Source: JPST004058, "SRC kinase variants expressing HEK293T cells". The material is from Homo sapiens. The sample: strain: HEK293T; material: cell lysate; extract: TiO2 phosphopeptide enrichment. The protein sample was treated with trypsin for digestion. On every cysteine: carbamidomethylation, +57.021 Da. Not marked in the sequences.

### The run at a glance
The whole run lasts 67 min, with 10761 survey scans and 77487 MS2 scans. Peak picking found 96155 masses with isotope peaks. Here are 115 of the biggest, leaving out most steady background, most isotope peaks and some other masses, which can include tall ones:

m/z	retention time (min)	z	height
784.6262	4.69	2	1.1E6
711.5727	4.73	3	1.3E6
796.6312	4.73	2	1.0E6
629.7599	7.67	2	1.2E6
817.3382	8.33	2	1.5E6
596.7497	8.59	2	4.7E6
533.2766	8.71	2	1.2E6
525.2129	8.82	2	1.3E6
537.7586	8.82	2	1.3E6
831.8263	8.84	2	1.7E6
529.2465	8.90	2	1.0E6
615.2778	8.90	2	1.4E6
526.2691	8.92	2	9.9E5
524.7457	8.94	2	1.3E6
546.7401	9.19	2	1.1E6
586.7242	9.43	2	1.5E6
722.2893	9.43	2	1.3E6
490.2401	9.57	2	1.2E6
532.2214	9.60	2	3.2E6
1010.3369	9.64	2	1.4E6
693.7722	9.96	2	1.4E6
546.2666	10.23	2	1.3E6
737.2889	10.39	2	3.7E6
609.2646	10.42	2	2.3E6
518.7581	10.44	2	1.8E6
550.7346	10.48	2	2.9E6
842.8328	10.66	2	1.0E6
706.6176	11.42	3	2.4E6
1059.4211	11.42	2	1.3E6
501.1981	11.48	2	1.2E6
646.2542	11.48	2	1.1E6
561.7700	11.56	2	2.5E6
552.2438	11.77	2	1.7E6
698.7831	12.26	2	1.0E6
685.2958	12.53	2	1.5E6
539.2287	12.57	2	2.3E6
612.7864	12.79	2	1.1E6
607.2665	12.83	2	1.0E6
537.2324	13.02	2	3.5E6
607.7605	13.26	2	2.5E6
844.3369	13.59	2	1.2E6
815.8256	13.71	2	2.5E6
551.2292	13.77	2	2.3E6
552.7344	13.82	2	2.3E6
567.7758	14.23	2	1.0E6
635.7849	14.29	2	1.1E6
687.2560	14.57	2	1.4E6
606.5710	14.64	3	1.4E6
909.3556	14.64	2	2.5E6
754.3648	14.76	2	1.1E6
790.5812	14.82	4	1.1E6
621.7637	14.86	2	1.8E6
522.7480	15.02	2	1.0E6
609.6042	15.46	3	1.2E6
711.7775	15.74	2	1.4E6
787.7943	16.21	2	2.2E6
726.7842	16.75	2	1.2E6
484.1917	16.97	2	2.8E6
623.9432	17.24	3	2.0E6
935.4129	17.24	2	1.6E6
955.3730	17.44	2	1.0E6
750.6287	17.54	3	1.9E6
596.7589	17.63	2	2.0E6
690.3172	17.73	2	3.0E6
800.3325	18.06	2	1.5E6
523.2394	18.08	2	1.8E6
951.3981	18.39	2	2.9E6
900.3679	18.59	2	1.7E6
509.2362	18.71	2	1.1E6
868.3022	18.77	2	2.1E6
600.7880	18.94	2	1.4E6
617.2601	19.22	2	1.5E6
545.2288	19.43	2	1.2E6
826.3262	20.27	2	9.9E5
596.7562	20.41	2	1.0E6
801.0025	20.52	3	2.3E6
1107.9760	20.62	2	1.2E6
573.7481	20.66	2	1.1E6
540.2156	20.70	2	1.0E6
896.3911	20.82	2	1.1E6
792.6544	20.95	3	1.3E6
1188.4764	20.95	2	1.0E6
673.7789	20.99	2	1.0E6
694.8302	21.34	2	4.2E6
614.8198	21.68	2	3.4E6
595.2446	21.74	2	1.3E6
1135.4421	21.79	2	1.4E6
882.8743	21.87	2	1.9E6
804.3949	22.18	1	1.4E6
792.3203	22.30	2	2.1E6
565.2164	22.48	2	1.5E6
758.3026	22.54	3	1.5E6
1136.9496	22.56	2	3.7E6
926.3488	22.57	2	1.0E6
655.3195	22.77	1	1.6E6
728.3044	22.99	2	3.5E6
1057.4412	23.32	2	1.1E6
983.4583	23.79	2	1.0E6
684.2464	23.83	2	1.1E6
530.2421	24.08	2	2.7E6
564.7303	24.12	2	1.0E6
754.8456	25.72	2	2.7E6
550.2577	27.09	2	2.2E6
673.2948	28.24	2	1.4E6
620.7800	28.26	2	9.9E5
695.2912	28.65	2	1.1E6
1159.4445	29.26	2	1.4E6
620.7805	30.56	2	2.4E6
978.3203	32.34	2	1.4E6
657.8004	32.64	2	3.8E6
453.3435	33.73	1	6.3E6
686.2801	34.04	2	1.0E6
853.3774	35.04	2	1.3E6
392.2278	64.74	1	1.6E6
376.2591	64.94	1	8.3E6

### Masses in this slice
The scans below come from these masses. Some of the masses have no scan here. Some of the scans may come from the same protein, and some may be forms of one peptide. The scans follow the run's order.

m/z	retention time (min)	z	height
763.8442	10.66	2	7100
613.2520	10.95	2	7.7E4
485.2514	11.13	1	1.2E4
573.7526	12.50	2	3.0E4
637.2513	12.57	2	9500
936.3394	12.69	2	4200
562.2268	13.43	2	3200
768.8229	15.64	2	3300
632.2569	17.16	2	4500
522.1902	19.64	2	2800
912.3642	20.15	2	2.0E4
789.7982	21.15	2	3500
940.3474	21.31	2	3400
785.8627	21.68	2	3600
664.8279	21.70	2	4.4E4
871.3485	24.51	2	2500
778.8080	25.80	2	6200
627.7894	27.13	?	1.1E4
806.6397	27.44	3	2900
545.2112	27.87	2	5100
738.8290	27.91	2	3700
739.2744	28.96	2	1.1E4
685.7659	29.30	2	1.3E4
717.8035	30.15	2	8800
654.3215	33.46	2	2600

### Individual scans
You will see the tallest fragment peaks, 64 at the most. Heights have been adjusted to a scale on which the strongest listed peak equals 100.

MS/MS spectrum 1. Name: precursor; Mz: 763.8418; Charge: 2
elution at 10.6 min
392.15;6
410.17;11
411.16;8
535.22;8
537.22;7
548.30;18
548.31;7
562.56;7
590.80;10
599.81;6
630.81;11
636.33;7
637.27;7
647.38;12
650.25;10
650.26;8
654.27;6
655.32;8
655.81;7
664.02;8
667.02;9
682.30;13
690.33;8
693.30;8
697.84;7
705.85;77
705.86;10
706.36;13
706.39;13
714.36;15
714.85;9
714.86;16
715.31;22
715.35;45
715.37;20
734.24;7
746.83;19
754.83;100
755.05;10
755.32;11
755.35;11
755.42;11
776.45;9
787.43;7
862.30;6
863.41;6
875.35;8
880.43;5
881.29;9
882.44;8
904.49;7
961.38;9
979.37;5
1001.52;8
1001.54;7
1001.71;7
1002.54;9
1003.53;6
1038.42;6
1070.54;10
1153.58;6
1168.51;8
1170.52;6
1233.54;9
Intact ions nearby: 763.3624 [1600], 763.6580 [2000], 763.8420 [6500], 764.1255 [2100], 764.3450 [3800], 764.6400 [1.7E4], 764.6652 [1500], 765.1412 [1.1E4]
Peak annotations: nothing assigned
Plausible peptides: unknown

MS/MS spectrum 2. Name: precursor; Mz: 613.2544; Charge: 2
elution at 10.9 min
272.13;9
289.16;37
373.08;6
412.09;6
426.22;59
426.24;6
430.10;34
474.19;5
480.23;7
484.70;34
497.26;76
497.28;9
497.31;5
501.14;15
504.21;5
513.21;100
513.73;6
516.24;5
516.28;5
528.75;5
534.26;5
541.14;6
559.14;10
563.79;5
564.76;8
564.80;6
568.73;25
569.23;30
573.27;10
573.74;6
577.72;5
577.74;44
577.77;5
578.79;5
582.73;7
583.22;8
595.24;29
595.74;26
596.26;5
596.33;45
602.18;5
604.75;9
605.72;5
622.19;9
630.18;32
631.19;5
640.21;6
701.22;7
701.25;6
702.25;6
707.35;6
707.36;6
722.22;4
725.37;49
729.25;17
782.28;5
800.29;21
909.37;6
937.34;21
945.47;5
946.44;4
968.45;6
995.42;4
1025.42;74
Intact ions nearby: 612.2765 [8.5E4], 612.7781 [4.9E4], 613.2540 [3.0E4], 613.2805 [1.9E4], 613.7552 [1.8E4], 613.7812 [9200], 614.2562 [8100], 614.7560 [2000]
Peak annotations: y3 289.16, y4 426.22, y5 497.26, y6 596.33, y7 725.37, y8^2 484.70, y9 1025.42, y9^2 513.21, y10^2 577.74, b4 501.14, b5 630.18, b6 729.25, b7 800.29, b8 937.34, y5-17 480.23, y7-18 707.36, y9-18^2 504.21, y10-18^2 568.73, b7-18 782.28, a6 701.25, precursor-17^2 604.75, internal Y[Phospho]E 373.08, internal EGY[Phospho] 430.10, internal EGY[Phospho]E 559.14, y10-18^2+i 569.23
Plausible peptides: {"AEGY[Phospho]EVAHGGR": "confident"}

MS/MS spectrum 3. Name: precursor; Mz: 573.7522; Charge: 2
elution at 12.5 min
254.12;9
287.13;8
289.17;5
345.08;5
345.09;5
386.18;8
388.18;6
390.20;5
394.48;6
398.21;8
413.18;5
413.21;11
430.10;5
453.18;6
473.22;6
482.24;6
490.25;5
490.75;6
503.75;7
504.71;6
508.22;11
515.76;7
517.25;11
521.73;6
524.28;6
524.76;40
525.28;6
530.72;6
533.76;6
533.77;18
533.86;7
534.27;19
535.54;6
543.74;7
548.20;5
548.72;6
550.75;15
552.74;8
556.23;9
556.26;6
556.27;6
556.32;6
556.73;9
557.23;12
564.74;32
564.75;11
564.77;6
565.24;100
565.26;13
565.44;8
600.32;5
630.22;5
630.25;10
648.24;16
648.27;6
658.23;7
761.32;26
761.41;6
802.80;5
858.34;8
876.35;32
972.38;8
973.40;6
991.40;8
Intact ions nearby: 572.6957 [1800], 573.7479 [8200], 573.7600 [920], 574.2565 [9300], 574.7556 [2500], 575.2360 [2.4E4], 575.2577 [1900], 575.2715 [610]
Peak annotations: y4 648.24, y5 761.32, y6 876.35, b3 386.18, b5 600.32, b7 972.38, y2-17 287.13, y4-18 630.22, y6-18 858.34, y7-17^2 508.22, b2-17 254.12, b4-17 482.24, precursor-98^2 524.76, precursor-18^2 564.75, precursor-17^2 565.24, internal TY[Phospho] 345.09
Plausible peptides: {"NRDLTY[Phospho]ER": "confident"}

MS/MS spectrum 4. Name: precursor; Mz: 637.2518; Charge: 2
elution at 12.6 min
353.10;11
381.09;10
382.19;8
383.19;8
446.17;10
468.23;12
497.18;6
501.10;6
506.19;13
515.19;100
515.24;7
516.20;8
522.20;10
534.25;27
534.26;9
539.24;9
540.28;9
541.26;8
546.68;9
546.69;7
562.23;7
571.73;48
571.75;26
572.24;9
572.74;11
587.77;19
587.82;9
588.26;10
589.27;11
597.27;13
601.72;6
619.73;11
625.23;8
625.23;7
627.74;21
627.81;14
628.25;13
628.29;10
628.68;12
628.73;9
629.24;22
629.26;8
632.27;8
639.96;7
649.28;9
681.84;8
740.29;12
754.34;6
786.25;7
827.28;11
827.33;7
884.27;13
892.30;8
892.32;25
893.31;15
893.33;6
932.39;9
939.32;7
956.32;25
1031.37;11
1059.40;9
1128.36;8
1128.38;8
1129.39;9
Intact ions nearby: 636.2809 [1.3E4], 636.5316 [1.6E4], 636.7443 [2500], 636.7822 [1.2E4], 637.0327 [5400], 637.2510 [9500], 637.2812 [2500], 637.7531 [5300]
Peak annotations: y5 534.25, y6 649.28, y7 892.30, y8^2 515.19, y9^2 571.73, b3 382.19, b4 625.23, b6 827.28, b7 956.32, precursor-98^2 588.26, precursor-18^2 628.25, precursor-17^2 628.73
Plausible peptides: {"MLHY[Phospho]DSEGNK": "confident"}

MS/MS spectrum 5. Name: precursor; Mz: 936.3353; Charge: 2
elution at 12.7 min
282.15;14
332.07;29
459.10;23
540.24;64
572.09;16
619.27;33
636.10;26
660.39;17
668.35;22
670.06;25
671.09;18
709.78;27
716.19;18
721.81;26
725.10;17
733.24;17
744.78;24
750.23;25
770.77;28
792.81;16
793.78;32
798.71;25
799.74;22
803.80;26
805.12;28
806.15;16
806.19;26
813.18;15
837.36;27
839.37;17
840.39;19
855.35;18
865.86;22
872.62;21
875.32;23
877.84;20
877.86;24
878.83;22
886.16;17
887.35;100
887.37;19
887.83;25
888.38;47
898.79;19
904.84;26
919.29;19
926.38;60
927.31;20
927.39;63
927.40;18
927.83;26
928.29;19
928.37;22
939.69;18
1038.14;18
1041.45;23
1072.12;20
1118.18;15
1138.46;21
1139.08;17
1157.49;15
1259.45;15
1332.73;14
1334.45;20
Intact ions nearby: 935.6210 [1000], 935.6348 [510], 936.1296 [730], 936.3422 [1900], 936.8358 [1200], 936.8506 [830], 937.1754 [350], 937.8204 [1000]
Peak annotations: y5 540.24, y10 1041.45, b4 459.10, b6 716.19, y11-18 1138.46, b7-98 733.24, b14-98^2 709.78, b15-17^2 793.78, b16-17^2 875.32, precursor-98^2 887.35, precursor-17^2 927.83
Plausible peptides: {"S[Phospho]M[Oxidation]GSQEDDSGNKPSSYS": "tentative", "SM[Oxidation]GS[Phospho]QEDDSGNKPSSYS": "doubtful"}
These differ only in where the modification sits.

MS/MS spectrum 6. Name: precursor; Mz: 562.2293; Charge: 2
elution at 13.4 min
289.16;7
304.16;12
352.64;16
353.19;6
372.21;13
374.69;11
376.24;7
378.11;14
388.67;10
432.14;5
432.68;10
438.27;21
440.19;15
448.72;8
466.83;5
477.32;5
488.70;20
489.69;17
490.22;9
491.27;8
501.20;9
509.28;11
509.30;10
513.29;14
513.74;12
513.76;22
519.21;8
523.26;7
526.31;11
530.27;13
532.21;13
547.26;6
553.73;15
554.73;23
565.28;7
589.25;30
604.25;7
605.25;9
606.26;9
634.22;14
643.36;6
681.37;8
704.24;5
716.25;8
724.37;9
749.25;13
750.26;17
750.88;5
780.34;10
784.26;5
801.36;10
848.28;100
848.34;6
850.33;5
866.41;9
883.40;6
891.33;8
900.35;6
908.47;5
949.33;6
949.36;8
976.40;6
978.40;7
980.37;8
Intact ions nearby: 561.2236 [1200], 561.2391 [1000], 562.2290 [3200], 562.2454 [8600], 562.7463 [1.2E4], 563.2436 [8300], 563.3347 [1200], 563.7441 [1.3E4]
Peak annotations: y2 304.16, y4 490.22, y5 605.25, y6 848.28, y7^2 488.70, b3 519.21, b4 634.22, b5 749.25, b7 949.33, b3-18 501.20
Plausible peptides: {"FKY[Phospho]DDAER": "confident"}

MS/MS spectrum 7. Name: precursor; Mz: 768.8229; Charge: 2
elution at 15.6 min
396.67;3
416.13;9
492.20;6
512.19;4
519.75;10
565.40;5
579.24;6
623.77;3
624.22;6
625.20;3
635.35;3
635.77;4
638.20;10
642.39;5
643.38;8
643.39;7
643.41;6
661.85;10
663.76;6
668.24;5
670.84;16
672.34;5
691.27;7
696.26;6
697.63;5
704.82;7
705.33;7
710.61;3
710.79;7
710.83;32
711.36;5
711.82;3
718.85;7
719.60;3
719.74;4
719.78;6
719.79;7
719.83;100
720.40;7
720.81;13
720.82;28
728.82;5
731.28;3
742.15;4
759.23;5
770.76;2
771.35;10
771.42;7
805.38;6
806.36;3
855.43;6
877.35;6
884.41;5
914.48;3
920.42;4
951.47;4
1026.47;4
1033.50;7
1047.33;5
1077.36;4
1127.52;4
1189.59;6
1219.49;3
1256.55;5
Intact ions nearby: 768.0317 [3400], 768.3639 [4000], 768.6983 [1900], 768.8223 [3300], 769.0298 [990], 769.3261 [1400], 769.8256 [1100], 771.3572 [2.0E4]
Peak annotations: y6 642.39, y7 771.42, b4 512.19, y8-18 920.42, b6-98 668.24, precursor-98^2 719.83
Plausible peptides: {"RS[Phospho]STSS[Phospho]EPTPTVK": "doubtful", "RSS[Phospho]TSS[Phospho]EPTPTVK": "doubtful", "RSST[Phospho]SS[Phospho]EPTPTVK": "doubtful", "RS[Phospho]STS[Phospho]SEPTPTVK": "doubtful"}
These differ only in where the modification sits.

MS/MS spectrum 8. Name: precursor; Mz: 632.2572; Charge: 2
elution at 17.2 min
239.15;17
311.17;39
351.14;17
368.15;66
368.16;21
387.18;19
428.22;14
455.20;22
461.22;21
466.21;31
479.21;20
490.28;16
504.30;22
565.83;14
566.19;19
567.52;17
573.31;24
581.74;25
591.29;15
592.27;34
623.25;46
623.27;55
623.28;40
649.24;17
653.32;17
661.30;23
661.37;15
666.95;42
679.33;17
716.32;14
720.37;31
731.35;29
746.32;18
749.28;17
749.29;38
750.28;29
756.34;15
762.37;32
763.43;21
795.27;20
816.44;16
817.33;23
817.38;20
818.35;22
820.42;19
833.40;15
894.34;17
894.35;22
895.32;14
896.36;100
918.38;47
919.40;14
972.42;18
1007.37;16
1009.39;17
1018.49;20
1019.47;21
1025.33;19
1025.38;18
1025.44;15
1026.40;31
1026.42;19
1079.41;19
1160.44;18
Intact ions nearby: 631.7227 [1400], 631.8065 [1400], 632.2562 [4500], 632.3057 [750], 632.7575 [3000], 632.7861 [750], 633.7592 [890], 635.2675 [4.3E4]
Peak annotations: y5 749.28, y6 896.36, y8^2 581.74, b3 368.15, y7-18 1007.37, precursor-18^2 623.25
Plausible peptides: {"THEFTEY[Phospho]TR": "leaning"}

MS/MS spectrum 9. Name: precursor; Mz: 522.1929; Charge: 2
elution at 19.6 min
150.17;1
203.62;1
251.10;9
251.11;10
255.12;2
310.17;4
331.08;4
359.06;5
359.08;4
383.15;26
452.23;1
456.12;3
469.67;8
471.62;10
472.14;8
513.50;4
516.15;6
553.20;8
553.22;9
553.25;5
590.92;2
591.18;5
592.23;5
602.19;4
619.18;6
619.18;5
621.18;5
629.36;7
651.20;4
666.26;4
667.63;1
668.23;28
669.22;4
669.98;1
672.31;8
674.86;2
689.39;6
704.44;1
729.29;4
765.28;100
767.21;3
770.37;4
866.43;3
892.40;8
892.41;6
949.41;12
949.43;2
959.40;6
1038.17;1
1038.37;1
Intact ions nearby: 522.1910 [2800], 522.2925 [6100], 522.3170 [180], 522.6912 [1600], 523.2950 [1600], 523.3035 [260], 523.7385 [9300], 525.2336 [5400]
Peak annotations: y2 310.17, y3 553.20, y4 668.23, y5 765.28, y5^2 383.15, y4-17 651.20, a2 251.11, internal DY[Phospho] 359.06, internal PDY[Phospho] 456.12, internal YPDY[Phospho] 619.18
Plausible peptides: {"DYPDY[Phospho]YK": "fairly confident", "DYPDYY[Phospho]K": "doubtful"}
These differ only in where the modification sits.

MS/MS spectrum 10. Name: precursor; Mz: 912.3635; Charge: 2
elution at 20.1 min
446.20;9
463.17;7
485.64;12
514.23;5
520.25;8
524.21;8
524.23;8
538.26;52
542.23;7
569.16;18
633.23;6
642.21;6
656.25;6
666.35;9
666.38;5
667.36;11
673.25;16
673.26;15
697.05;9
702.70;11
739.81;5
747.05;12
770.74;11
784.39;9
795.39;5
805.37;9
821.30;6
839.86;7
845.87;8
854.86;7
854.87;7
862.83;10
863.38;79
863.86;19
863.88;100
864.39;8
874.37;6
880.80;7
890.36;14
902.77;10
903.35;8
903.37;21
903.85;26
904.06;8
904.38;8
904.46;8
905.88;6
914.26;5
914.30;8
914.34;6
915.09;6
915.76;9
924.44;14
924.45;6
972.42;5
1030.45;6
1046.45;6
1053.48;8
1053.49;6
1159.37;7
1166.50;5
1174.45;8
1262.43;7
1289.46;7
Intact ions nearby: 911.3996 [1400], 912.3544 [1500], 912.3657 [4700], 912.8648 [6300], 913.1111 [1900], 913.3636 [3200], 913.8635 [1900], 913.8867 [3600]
Peak annotations: y5 538.26, y6 666.35, y7 795.39, y8 924.44, y9 1053.49, b5 569.16, y5-18 520.25, y10-18 1166.50, b7-98 673.26, precursor-98^2 863.38, precursor-18^2 903.35, precursor-98^2+i 863.88
Plausible peptides: {"GTDS[Phospho]QAMEEEKPEGHV": "tentative", "GT[Phospho]DSQAMEEEKPEGHV": "doubtful"}
These differ only in where the modification sits.

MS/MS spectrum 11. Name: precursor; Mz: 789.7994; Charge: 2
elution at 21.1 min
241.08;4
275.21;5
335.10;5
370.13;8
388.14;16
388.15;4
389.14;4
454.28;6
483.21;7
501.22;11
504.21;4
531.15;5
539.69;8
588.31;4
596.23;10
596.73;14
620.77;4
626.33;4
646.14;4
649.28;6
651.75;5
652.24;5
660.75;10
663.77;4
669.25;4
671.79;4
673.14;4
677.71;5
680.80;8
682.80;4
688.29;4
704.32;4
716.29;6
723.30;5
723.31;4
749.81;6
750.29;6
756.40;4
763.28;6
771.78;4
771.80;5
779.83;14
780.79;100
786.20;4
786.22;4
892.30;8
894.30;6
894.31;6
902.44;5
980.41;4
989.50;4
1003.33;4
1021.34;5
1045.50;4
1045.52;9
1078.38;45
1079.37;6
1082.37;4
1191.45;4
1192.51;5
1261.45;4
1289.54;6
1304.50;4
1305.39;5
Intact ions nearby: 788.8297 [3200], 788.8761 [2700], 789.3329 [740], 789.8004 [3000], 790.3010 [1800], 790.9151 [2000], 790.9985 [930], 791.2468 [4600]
Peak annotations: y2 275.21, y4 649.28, y5 892.30, y6 1021.34, y7 1078.38, y7^2 539.69, y8 1191.45, y8^2 596.23, y9^2 660.75, b3 388.14, b4 501.22, y6-18 1003.33, y9-18^2 651.75, y9-17^2 652.24, b2-18 241.08, b3-18 370.13, b4-18 483.21, precursor-18^2 780.79, y8^2+i 596.73
Plausible peptides: {"EEELGEY[Phospho]Y[Phospho]MKK": "confident"}

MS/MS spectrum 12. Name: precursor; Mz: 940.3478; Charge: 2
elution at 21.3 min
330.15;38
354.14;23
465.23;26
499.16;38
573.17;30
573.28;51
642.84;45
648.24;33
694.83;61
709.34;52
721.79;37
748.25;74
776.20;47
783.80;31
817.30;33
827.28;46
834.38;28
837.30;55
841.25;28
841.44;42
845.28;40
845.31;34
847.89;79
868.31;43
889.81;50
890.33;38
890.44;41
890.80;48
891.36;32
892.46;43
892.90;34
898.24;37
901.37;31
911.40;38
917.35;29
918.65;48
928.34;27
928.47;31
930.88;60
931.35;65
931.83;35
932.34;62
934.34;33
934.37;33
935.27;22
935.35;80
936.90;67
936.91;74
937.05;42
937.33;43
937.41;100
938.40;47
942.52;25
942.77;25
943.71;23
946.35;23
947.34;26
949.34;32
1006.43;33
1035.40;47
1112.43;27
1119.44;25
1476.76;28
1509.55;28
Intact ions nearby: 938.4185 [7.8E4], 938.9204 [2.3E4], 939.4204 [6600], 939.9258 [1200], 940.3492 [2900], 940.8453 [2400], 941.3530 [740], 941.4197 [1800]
Peak annotations: y7 837.30, y8 934.34, y9 1035.40, y15^2 889.81, b3 330.15, b4 573.17, b7 845.28, b8 946.35, b7-18 827.28, b8-18 928.34, precursor-98^2 891.36, precursor-18^2 931.35, precursor-17^2 931.83, precursor-17^2+i 932.34
Plausible peptides: {"TPMY[Phospho]GSQTPMY[Phospho]GSGSR": "tentative", "TPMY[Phospho]GSQTPMYGS[Phospho]GSR": "doubtful", "TPMY[Phospho]GSQTPMYGSGS[Phospho]R": "doubtful"}
These differ only in where the modification sits.

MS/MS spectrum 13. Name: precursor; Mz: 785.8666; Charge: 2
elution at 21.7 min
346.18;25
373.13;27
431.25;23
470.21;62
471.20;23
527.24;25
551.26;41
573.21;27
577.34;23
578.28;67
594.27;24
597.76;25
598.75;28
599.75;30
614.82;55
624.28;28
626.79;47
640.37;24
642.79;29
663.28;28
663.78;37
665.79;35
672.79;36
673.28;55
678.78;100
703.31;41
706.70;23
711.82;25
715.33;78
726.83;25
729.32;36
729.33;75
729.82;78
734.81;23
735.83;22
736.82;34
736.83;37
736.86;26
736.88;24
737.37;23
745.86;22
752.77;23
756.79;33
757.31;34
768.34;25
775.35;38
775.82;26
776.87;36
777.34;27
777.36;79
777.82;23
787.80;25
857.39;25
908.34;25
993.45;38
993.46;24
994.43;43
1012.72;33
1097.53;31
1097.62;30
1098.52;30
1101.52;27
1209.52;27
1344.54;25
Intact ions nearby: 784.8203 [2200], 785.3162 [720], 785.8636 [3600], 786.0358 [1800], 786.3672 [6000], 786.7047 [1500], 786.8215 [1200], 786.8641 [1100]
Peak annotations: y5 578.28, y6 715.33, y10 1101.52, y10^2 551.26, y11 1344.54, y11^2 672.79, y12^2 729.32, b3 470.21, b6 757.31, b8 993.45, b10 1209.52, y11-18^2 663.78, precursor-98^2 736.88, precursor-18^2 776.87, precursor-17^2 777.34
Plausible peptides: {"LLY[Phospho]GTEVHTDTNK": "confident"}

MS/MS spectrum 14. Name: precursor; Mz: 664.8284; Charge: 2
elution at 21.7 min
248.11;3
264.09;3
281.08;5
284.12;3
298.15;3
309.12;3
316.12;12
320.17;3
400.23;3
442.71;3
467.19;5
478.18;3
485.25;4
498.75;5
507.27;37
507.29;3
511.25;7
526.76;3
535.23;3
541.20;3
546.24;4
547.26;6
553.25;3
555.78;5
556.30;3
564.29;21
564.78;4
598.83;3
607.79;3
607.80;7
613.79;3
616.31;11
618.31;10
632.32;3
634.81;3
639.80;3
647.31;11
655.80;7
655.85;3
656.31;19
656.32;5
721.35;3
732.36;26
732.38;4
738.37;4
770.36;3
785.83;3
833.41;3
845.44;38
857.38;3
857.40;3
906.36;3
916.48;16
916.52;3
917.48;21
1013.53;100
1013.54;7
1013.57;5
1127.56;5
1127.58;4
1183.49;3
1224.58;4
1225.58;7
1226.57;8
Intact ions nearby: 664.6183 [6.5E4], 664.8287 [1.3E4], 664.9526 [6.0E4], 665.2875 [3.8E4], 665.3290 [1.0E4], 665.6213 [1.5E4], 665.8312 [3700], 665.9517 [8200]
Peak annotations: y5 618.31, y6 732.36, y7 845.44, y8 916.48, y9 1013.53, y9^2 507.27, y10 1127.56, y10^2 564.29, y11^2 607.80, b3 316.12, y9-17^2 498.75, y10-17^2 555.78, b5-17 467.19, precursor-17^2 656.31, internal PALND 511.25
Plausible peptides: {"NSNPALNDNLEK": "confident"}

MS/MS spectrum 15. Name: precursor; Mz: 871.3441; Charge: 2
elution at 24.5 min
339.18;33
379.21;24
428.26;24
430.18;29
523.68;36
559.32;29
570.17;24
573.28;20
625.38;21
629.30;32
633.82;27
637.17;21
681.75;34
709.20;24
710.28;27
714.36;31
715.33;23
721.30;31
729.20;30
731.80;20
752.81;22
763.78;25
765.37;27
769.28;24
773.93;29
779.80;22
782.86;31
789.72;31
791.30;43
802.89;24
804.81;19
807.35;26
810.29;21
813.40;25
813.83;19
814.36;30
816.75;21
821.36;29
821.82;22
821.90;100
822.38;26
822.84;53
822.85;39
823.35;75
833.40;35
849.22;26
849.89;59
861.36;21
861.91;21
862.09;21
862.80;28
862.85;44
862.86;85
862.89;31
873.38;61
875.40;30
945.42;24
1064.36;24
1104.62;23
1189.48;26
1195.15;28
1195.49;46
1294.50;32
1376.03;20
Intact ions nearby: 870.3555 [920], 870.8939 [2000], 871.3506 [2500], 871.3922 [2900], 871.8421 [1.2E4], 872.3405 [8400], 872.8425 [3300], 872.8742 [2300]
Peak annotations: y6 791.30, y10 1294.50, b6 721.30, y12-18^2 731.80, b4-18 430.18, precursor-17^2 862.85
Plausible peptides: {"TCSVCITEY[Phospho]TEGNK": "tentative"}

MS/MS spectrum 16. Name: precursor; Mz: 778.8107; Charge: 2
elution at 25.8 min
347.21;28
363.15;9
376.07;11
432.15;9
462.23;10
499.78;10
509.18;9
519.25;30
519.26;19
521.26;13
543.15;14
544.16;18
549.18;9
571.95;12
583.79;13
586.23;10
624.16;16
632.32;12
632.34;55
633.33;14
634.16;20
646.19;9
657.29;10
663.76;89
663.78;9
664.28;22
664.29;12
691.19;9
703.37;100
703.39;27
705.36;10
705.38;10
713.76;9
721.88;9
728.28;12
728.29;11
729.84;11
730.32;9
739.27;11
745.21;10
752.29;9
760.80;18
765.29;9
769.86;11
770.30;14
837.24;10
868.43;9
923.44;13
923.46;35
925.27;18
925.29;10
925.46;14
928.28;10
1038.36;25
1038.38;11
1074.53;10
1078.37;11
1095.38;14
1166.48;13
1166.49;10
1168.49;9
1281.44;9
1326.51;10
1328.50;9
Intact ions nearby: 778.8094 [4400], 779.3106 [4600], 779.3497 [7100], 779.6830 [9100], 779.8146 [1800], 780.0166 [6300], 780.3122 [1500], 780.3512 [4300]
Peak annotations: y3 347.21, y4 462.23, y5 519.25, y6 632.34, y7 703.37, y9 923.46, y10 1166.49, y11 1326.51, y11^2 663.76, y12^2 728.29, b4 634.16, b5 691.19, b7 925.29, b8 1038.36, b9 1095.38, b11 1281.44, precursor-17^2 770.30, internal CY[Phospho]GY 624.16
Plausible peptides: {"TECY[Phospho]GYALGDATR": "confident"}

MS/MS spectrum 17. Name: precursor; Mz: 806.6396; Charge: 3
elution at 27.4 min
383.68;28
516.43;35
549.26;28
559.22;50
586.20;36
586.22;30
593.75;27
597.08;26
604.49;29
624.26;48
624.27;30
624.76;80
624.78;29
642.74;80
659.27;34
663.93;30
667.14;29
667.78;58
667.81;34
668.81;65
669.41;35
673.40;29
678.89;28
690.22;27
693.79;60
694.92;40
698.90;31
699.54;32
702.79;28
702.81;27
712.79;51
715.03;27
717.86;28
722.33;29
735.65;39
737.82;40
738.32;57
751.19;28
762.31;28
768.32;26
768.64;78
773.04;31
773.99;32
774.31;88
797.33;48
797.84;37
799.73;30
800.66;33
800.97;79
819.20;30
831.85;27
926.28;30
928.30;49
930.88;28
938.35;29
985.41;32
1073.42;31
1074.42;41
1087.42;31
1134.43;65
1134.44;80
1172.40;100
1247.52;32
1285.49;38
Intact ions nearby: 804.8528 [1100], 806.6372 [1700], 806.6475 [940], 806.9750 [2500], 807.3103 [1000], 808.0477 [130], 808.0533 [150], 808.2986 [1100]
Peak annotations: y11^2 586.20, y12^2 642.74, b10 1134.44, b11 1247.52, b11^2 624.27, b12^2 667.78, y11-98 1073.42, y12-98^2 593.75, y14-98^2 702.79, b12-17^2 659.27, b14-98^2 737.82, b21-98^2 1087.42, b14-98^2+i 738.32, y11-98+i 1074.42
Plausible peptides: {"RDDIEDGDSMISS[Phospho]ATS[Phospho]DTGSAK": "doubtful", "RDDIEDGDSMISSATS[Phospho]DTGS[Phospho]AK": "doubtful", "RDDIEDGDSMISSAT[Phospho]S[Phospho]DTGSAK": "doubtful", "RDDIEDGDSMISSATS[Phospho]DT[Phospho]GSAK": "doubtful"}
These differ only in where the modification sits.

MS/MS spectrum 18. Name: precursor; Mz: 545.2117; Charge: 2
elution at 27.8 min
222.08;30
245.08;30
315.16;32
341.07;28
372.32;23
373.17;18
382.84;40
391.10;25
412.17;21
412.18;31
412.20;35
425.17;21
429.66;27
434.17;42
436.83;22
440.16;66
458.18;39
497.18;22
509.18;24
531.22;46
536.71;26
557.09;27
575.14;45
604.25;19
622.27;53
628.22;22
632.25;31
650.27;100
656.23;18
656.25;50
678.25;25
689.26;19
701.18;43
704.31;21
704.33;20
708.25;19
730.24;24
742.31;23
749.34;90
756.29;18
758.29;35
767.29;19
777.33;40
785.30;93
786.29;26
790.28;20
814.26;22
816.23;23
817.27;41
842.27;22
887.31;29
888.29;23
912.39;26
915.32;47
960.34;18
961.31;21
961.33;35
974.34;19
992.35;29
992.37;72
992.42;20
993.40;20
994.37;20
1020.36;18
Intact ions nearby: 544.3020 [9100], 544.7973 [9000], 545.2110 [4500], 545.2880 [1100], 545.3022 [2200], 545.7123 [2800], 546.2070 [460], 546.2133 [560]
Peak annotations: nothing assigned
Plausible peptides: none found

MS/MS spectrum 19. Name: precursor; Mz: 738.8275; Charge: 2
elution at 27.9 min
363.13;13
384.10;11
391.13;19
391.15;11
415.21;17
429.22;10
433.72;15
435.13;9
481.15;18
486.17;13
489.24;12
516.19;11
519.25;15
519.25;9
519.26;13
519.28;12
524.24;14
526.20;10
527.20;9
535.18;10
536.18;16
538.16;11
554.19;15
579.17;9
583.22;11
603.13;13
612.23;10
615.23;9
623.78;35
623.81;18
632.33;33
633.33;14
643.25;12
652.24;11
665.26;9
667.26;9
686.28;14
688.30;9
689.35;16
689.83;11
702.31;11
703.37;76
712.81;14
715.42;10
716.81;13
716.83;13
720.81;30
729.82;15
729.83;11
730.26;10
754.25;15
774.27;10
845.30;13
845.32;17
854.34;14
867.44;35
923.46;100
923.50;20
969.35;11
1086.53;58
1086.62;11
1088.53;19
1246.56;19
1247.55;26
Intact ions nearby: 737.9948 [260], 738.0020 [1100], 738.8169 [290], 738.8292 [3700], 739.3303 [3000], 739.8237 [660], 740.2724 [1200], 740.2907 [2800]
Against scan 16, this peptide measures about 79.97 Da lighter. Recurring here: scan 16's y5, y6, y7 and y9. Shifted by that mass, divided by the ion's charge: scan 16's b4 to 554.19, b7 to 845.32, y10 to 1086.53, y11 to 1246.56, y11^2 to 623.78.
Peak annotations: y5 519.25, y6 632.33, y7 703.37, y8^2 433.72, y9 923.46, y10 1086.53, y11 1246.56, y11^2 623.78, y12^2 688.30, b3 391.13, b4 554.19, b6 774.27, b7 845.32, b4-18 536.18, a3 363.13, precursor-18^2 729.82
Plausible peptides: {"TECYGYALGDATR": "confident"}

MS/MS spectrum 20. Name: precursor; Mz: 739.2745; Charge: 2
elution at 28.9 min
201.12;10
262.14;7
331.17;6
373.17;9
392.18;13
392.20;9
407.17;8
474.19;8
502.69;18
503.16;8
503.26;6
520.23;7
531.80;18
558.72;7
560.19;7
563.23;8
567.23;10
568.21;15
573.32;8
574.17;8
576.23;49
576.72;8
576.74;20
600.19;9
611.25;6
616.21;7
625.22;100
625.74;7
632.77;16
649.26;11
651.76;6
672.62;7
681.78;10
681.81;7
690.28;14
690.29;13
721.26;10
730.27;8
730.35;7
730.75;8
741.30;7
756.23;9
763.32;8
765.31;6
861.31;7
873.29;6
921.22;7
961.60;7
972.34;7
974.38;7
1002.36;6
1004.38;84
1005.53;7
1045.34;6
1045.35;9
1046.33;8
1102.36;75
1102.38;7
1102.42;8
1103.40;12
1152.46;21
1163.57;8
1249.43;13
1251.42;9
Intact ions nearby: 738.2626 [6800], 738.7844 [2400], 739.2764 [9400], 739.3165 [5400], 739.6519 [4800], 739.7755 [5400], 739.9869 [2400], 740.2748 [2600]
Peak annotations: y2 262.14, y4 520.23, y5 649.26, y6 763.32, y8 1045.34, y9 1102.36, y10 1249.43, y10^2 625.22, y3-18 373.17, y7-17 861.31, y8-98^2 474.19, y9-98 1004.38, y9-98^2 502.69, y10-98^2 576.23, y10-18^2 616.21, y11-98^2 632.77, a2 201.12, precursor-98^2 690.29, precursor-18^2 730.27, internal EEED 503.16
Plausible peptides: {"DLFGS[Phospho]DNEEEDK": "confident"}

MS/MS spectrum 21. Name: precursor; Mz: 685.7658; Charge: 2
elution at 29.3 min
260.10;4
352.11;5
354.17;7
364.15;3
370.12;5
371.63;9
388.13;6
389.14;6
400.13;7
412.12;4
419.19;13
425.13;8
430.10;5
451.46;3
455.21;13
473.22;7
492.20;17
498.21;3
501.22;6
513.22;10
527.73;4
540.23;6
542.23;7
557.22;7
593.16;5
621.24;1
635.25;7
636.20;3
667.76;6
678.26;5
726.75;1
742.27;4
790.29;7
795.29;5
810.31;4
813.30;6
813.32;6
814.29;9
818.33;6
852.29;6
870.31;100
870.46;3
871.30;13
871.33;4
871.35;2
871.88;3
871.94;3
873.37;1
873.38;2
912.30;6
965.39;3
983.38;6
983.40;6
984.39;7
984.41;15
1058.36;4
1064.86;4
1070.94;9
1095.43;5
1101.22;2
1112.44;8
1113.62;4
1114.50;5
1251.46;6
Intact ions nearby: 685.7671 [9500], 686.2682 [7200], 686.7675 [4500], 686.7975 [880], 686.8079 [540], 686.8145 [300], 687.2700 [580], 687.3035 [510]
Relative to scan 11, this peptide measures about 208.07 Da lighter. Shared peaks include that scan's b3 and b4. Moved by the same mass, divided by the ion's charge: that scan's y7 to 870.31 (y6 here), y8 to 983.40 (y7 here), y8^2 to 492.20 (y7^2 here).
Peak annotations: y5 813.30, y6 870.31, y7 983.40, y7^2 492.20, y8 1112.44, y9^2 621.24, b3 388.13, b4 501.22, y5-18 795.29, y6-18 852.29, y7-18 965.39, y8-17 1095.43, b3-18 370.12, b5-18 540.23, b7-18 912.30, internal GEY[Phospho] 430.10, internal GEY[Phospho]Y 593.16, y7+i 984.39
Plausible peptides: {"EEELGEY[Phospho]YMK": "fairly confident", "EEELGEYY[Phospho]MK": "doubtful"}
These differ only in where the modification sits.

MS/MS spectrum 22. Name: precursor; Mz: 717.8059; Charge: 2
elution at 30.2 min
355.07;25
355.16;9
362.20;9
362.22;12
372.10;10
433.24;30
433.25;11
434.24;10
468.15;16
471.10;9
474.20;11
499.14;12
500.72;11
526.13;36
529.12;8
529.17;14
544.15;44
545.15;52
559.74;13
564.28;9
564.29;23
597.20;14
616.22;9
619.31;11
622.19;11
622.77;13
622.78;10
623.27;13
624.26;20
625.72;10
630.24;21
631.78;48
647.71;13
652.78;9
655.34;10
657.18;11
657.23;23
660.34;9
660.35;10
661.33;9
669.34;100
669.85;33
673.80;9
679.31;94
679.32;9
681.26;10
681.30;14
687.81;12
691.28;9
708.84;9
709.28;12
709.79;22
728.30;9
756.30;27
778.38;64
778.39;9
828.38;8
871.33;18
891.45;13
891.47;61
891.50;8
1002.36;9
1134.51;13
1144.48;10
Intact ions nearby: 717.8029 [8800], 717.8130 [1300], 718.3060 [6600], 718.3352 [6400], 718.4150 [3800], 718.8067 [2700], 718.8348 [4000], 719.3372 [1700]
Peak annotations: y3 362.20, y4 433.24, y5 564.28, y6 679.31, y7 778.38, y8 891.47, y9 1134.51, y10^2 631.78, b4 544.15, b5 657.23, b6 756.30, b7 871.33, b8 1002.36, y10-18^2 622.77, y10-17^2 623.27, b4-18 526.13, a6 728.30, precursor-17^2 709.28, internal QY[Phospho] 372.10
Plausible peptides: {"GDQY[Phospho]IVDMANTK": "confident"}

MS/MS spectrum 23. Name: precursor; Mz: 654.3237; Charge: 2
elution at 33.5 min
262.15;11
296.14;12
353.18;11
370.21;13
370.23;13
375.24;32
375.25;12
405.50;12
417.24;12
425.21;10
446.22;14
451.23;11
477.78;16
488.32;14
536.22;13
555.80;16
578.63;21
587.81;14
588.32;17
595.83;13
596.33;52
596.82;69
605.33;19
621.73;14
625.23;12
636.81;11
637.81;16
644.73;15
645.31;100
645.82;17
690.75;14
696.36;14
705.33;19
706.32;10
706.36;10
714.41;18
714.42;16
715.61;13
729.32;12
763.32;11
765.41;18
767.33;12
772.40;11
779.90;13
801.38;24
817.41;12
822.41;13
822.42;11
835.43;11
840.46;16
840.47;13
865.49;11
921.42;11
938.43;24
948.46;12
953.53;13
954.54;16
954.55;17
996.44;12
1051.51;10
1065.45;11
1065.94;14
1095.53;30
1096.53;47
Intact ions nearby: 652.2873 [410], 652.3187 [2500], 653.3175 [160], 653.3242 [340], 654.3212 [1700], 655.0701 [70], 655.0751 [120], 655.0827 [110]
Peak annotations: y2 262.15, y3 375.24, y4 488.32, y6 714.41, y8 938.43, y9 1051.51, b3 370.21, y8-98 840.46, y8-17 921.42, y9-98 953.53, b3-17 353.18, b8-98 835.43, precursor-98^2 605.33, precursor-18^2 645.31
Plausible peptides: {"QQIS[Phospho]GPELLSR": "confident"}

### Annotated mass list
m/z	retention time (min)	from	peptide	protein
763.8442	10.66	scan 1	unknown	-
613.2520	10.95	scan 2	AEGY[Phospho]EVAHGGR	PPP5C
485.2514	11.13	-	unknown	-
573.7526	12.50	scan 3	NRDLTY[Phospho]ER	ZMYM4
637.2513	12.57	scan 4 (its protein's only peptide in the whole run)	MLHY[Phospho]DSEGNK	SNAPC3 (rests on one peptide)
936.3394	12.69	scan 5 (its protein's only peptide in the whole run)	S[Phospho]M[Oxidation]GSQEDDSGNKPSSYS (site uncertain)	COPS3 (rests on one peptide)
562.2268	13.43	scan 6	FKY[Phospho]DDAER	EEF1D
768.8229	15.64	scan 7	RS[Phospho]STSS[Phospho]EPTPTVK (only a guess)	SPECC1L, if the peptide is right
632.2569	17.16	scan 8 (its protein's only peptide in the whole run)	THEFTEY[Phospho]TR (uncertain)	ZNF711, if the peptide is right (rests on one peptide)
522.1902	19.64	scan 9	DYPDY[Phospho]YK (site uncertain)	PBRM1
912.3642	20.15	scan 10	GTDS[Phospho]QAMEEEKPEGHV (site uncertain)	FKBP5
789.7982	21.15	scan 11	EEELGEY[Phospho]Y[Phospho]MKK	SUPT5H
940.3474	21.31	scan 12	TPMY[Phospho]GSQTPMY[Phospho]GSGSR (site uncertain)	SUPT5H
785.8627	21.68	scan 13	LLY[Phospho]GTEVHTDTNK	CLIC1
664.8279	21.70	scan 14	NSNPALNDNLEK	CLIC1
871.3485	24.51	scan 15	TCSVCITEY[Phospho]TEGNK (uncertain)	RLIM, if the peptide is right
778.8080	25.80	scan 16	TECY[Phospho]GYALGDATR	PPP5C
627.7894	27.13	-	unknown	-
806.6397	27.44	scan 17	RDDIEDGDSMISS[Phospho]ATS[Phospho]DTGSAK (only a guess)	PBRM1, if the peptide is right
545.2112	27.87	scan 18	unknown	-
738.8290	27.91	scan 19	TECYGYALGDATR	PPP5C
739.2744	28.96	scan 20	DLFGS[Phospho]DNEEEDK	EEF1D
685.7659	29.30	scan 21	EEELGEY[Phospho]YMK (site uncertain)	SUPT5H
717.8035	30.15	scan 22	GDQY[Phospho]IVDMANTK	WDR70
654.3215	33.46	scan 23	QQIS[Phospho]GPELLSR	RLIM

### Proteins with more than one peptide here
- Scans 2, 16 and 19: 2 peptides of Serine/threonine-protein phosphatase 5 (PPP5C, P53041). These scans cover residues 75-87 and 431-441 of its 499 residues.
- Scans 6 and 20: 2 peptides of Elongation factor 1-delta (EEF1D, P29692). These scans cover residues 16-23 and 158-169 of its 281 residues.
- Scans 11, 12 and 21: 3 peptides of Transcription elongation factor SPT5 (SUPT5H, O00267). These scans cover residues 134-144 and 768-783 of its 1087 residues.
- Scans 13 and 14: 2 peptides of Chloride intracellular channel protein 1 (CLIC1, O00299). These scans cover residues 67-79 and 120-131 of its 241 residues.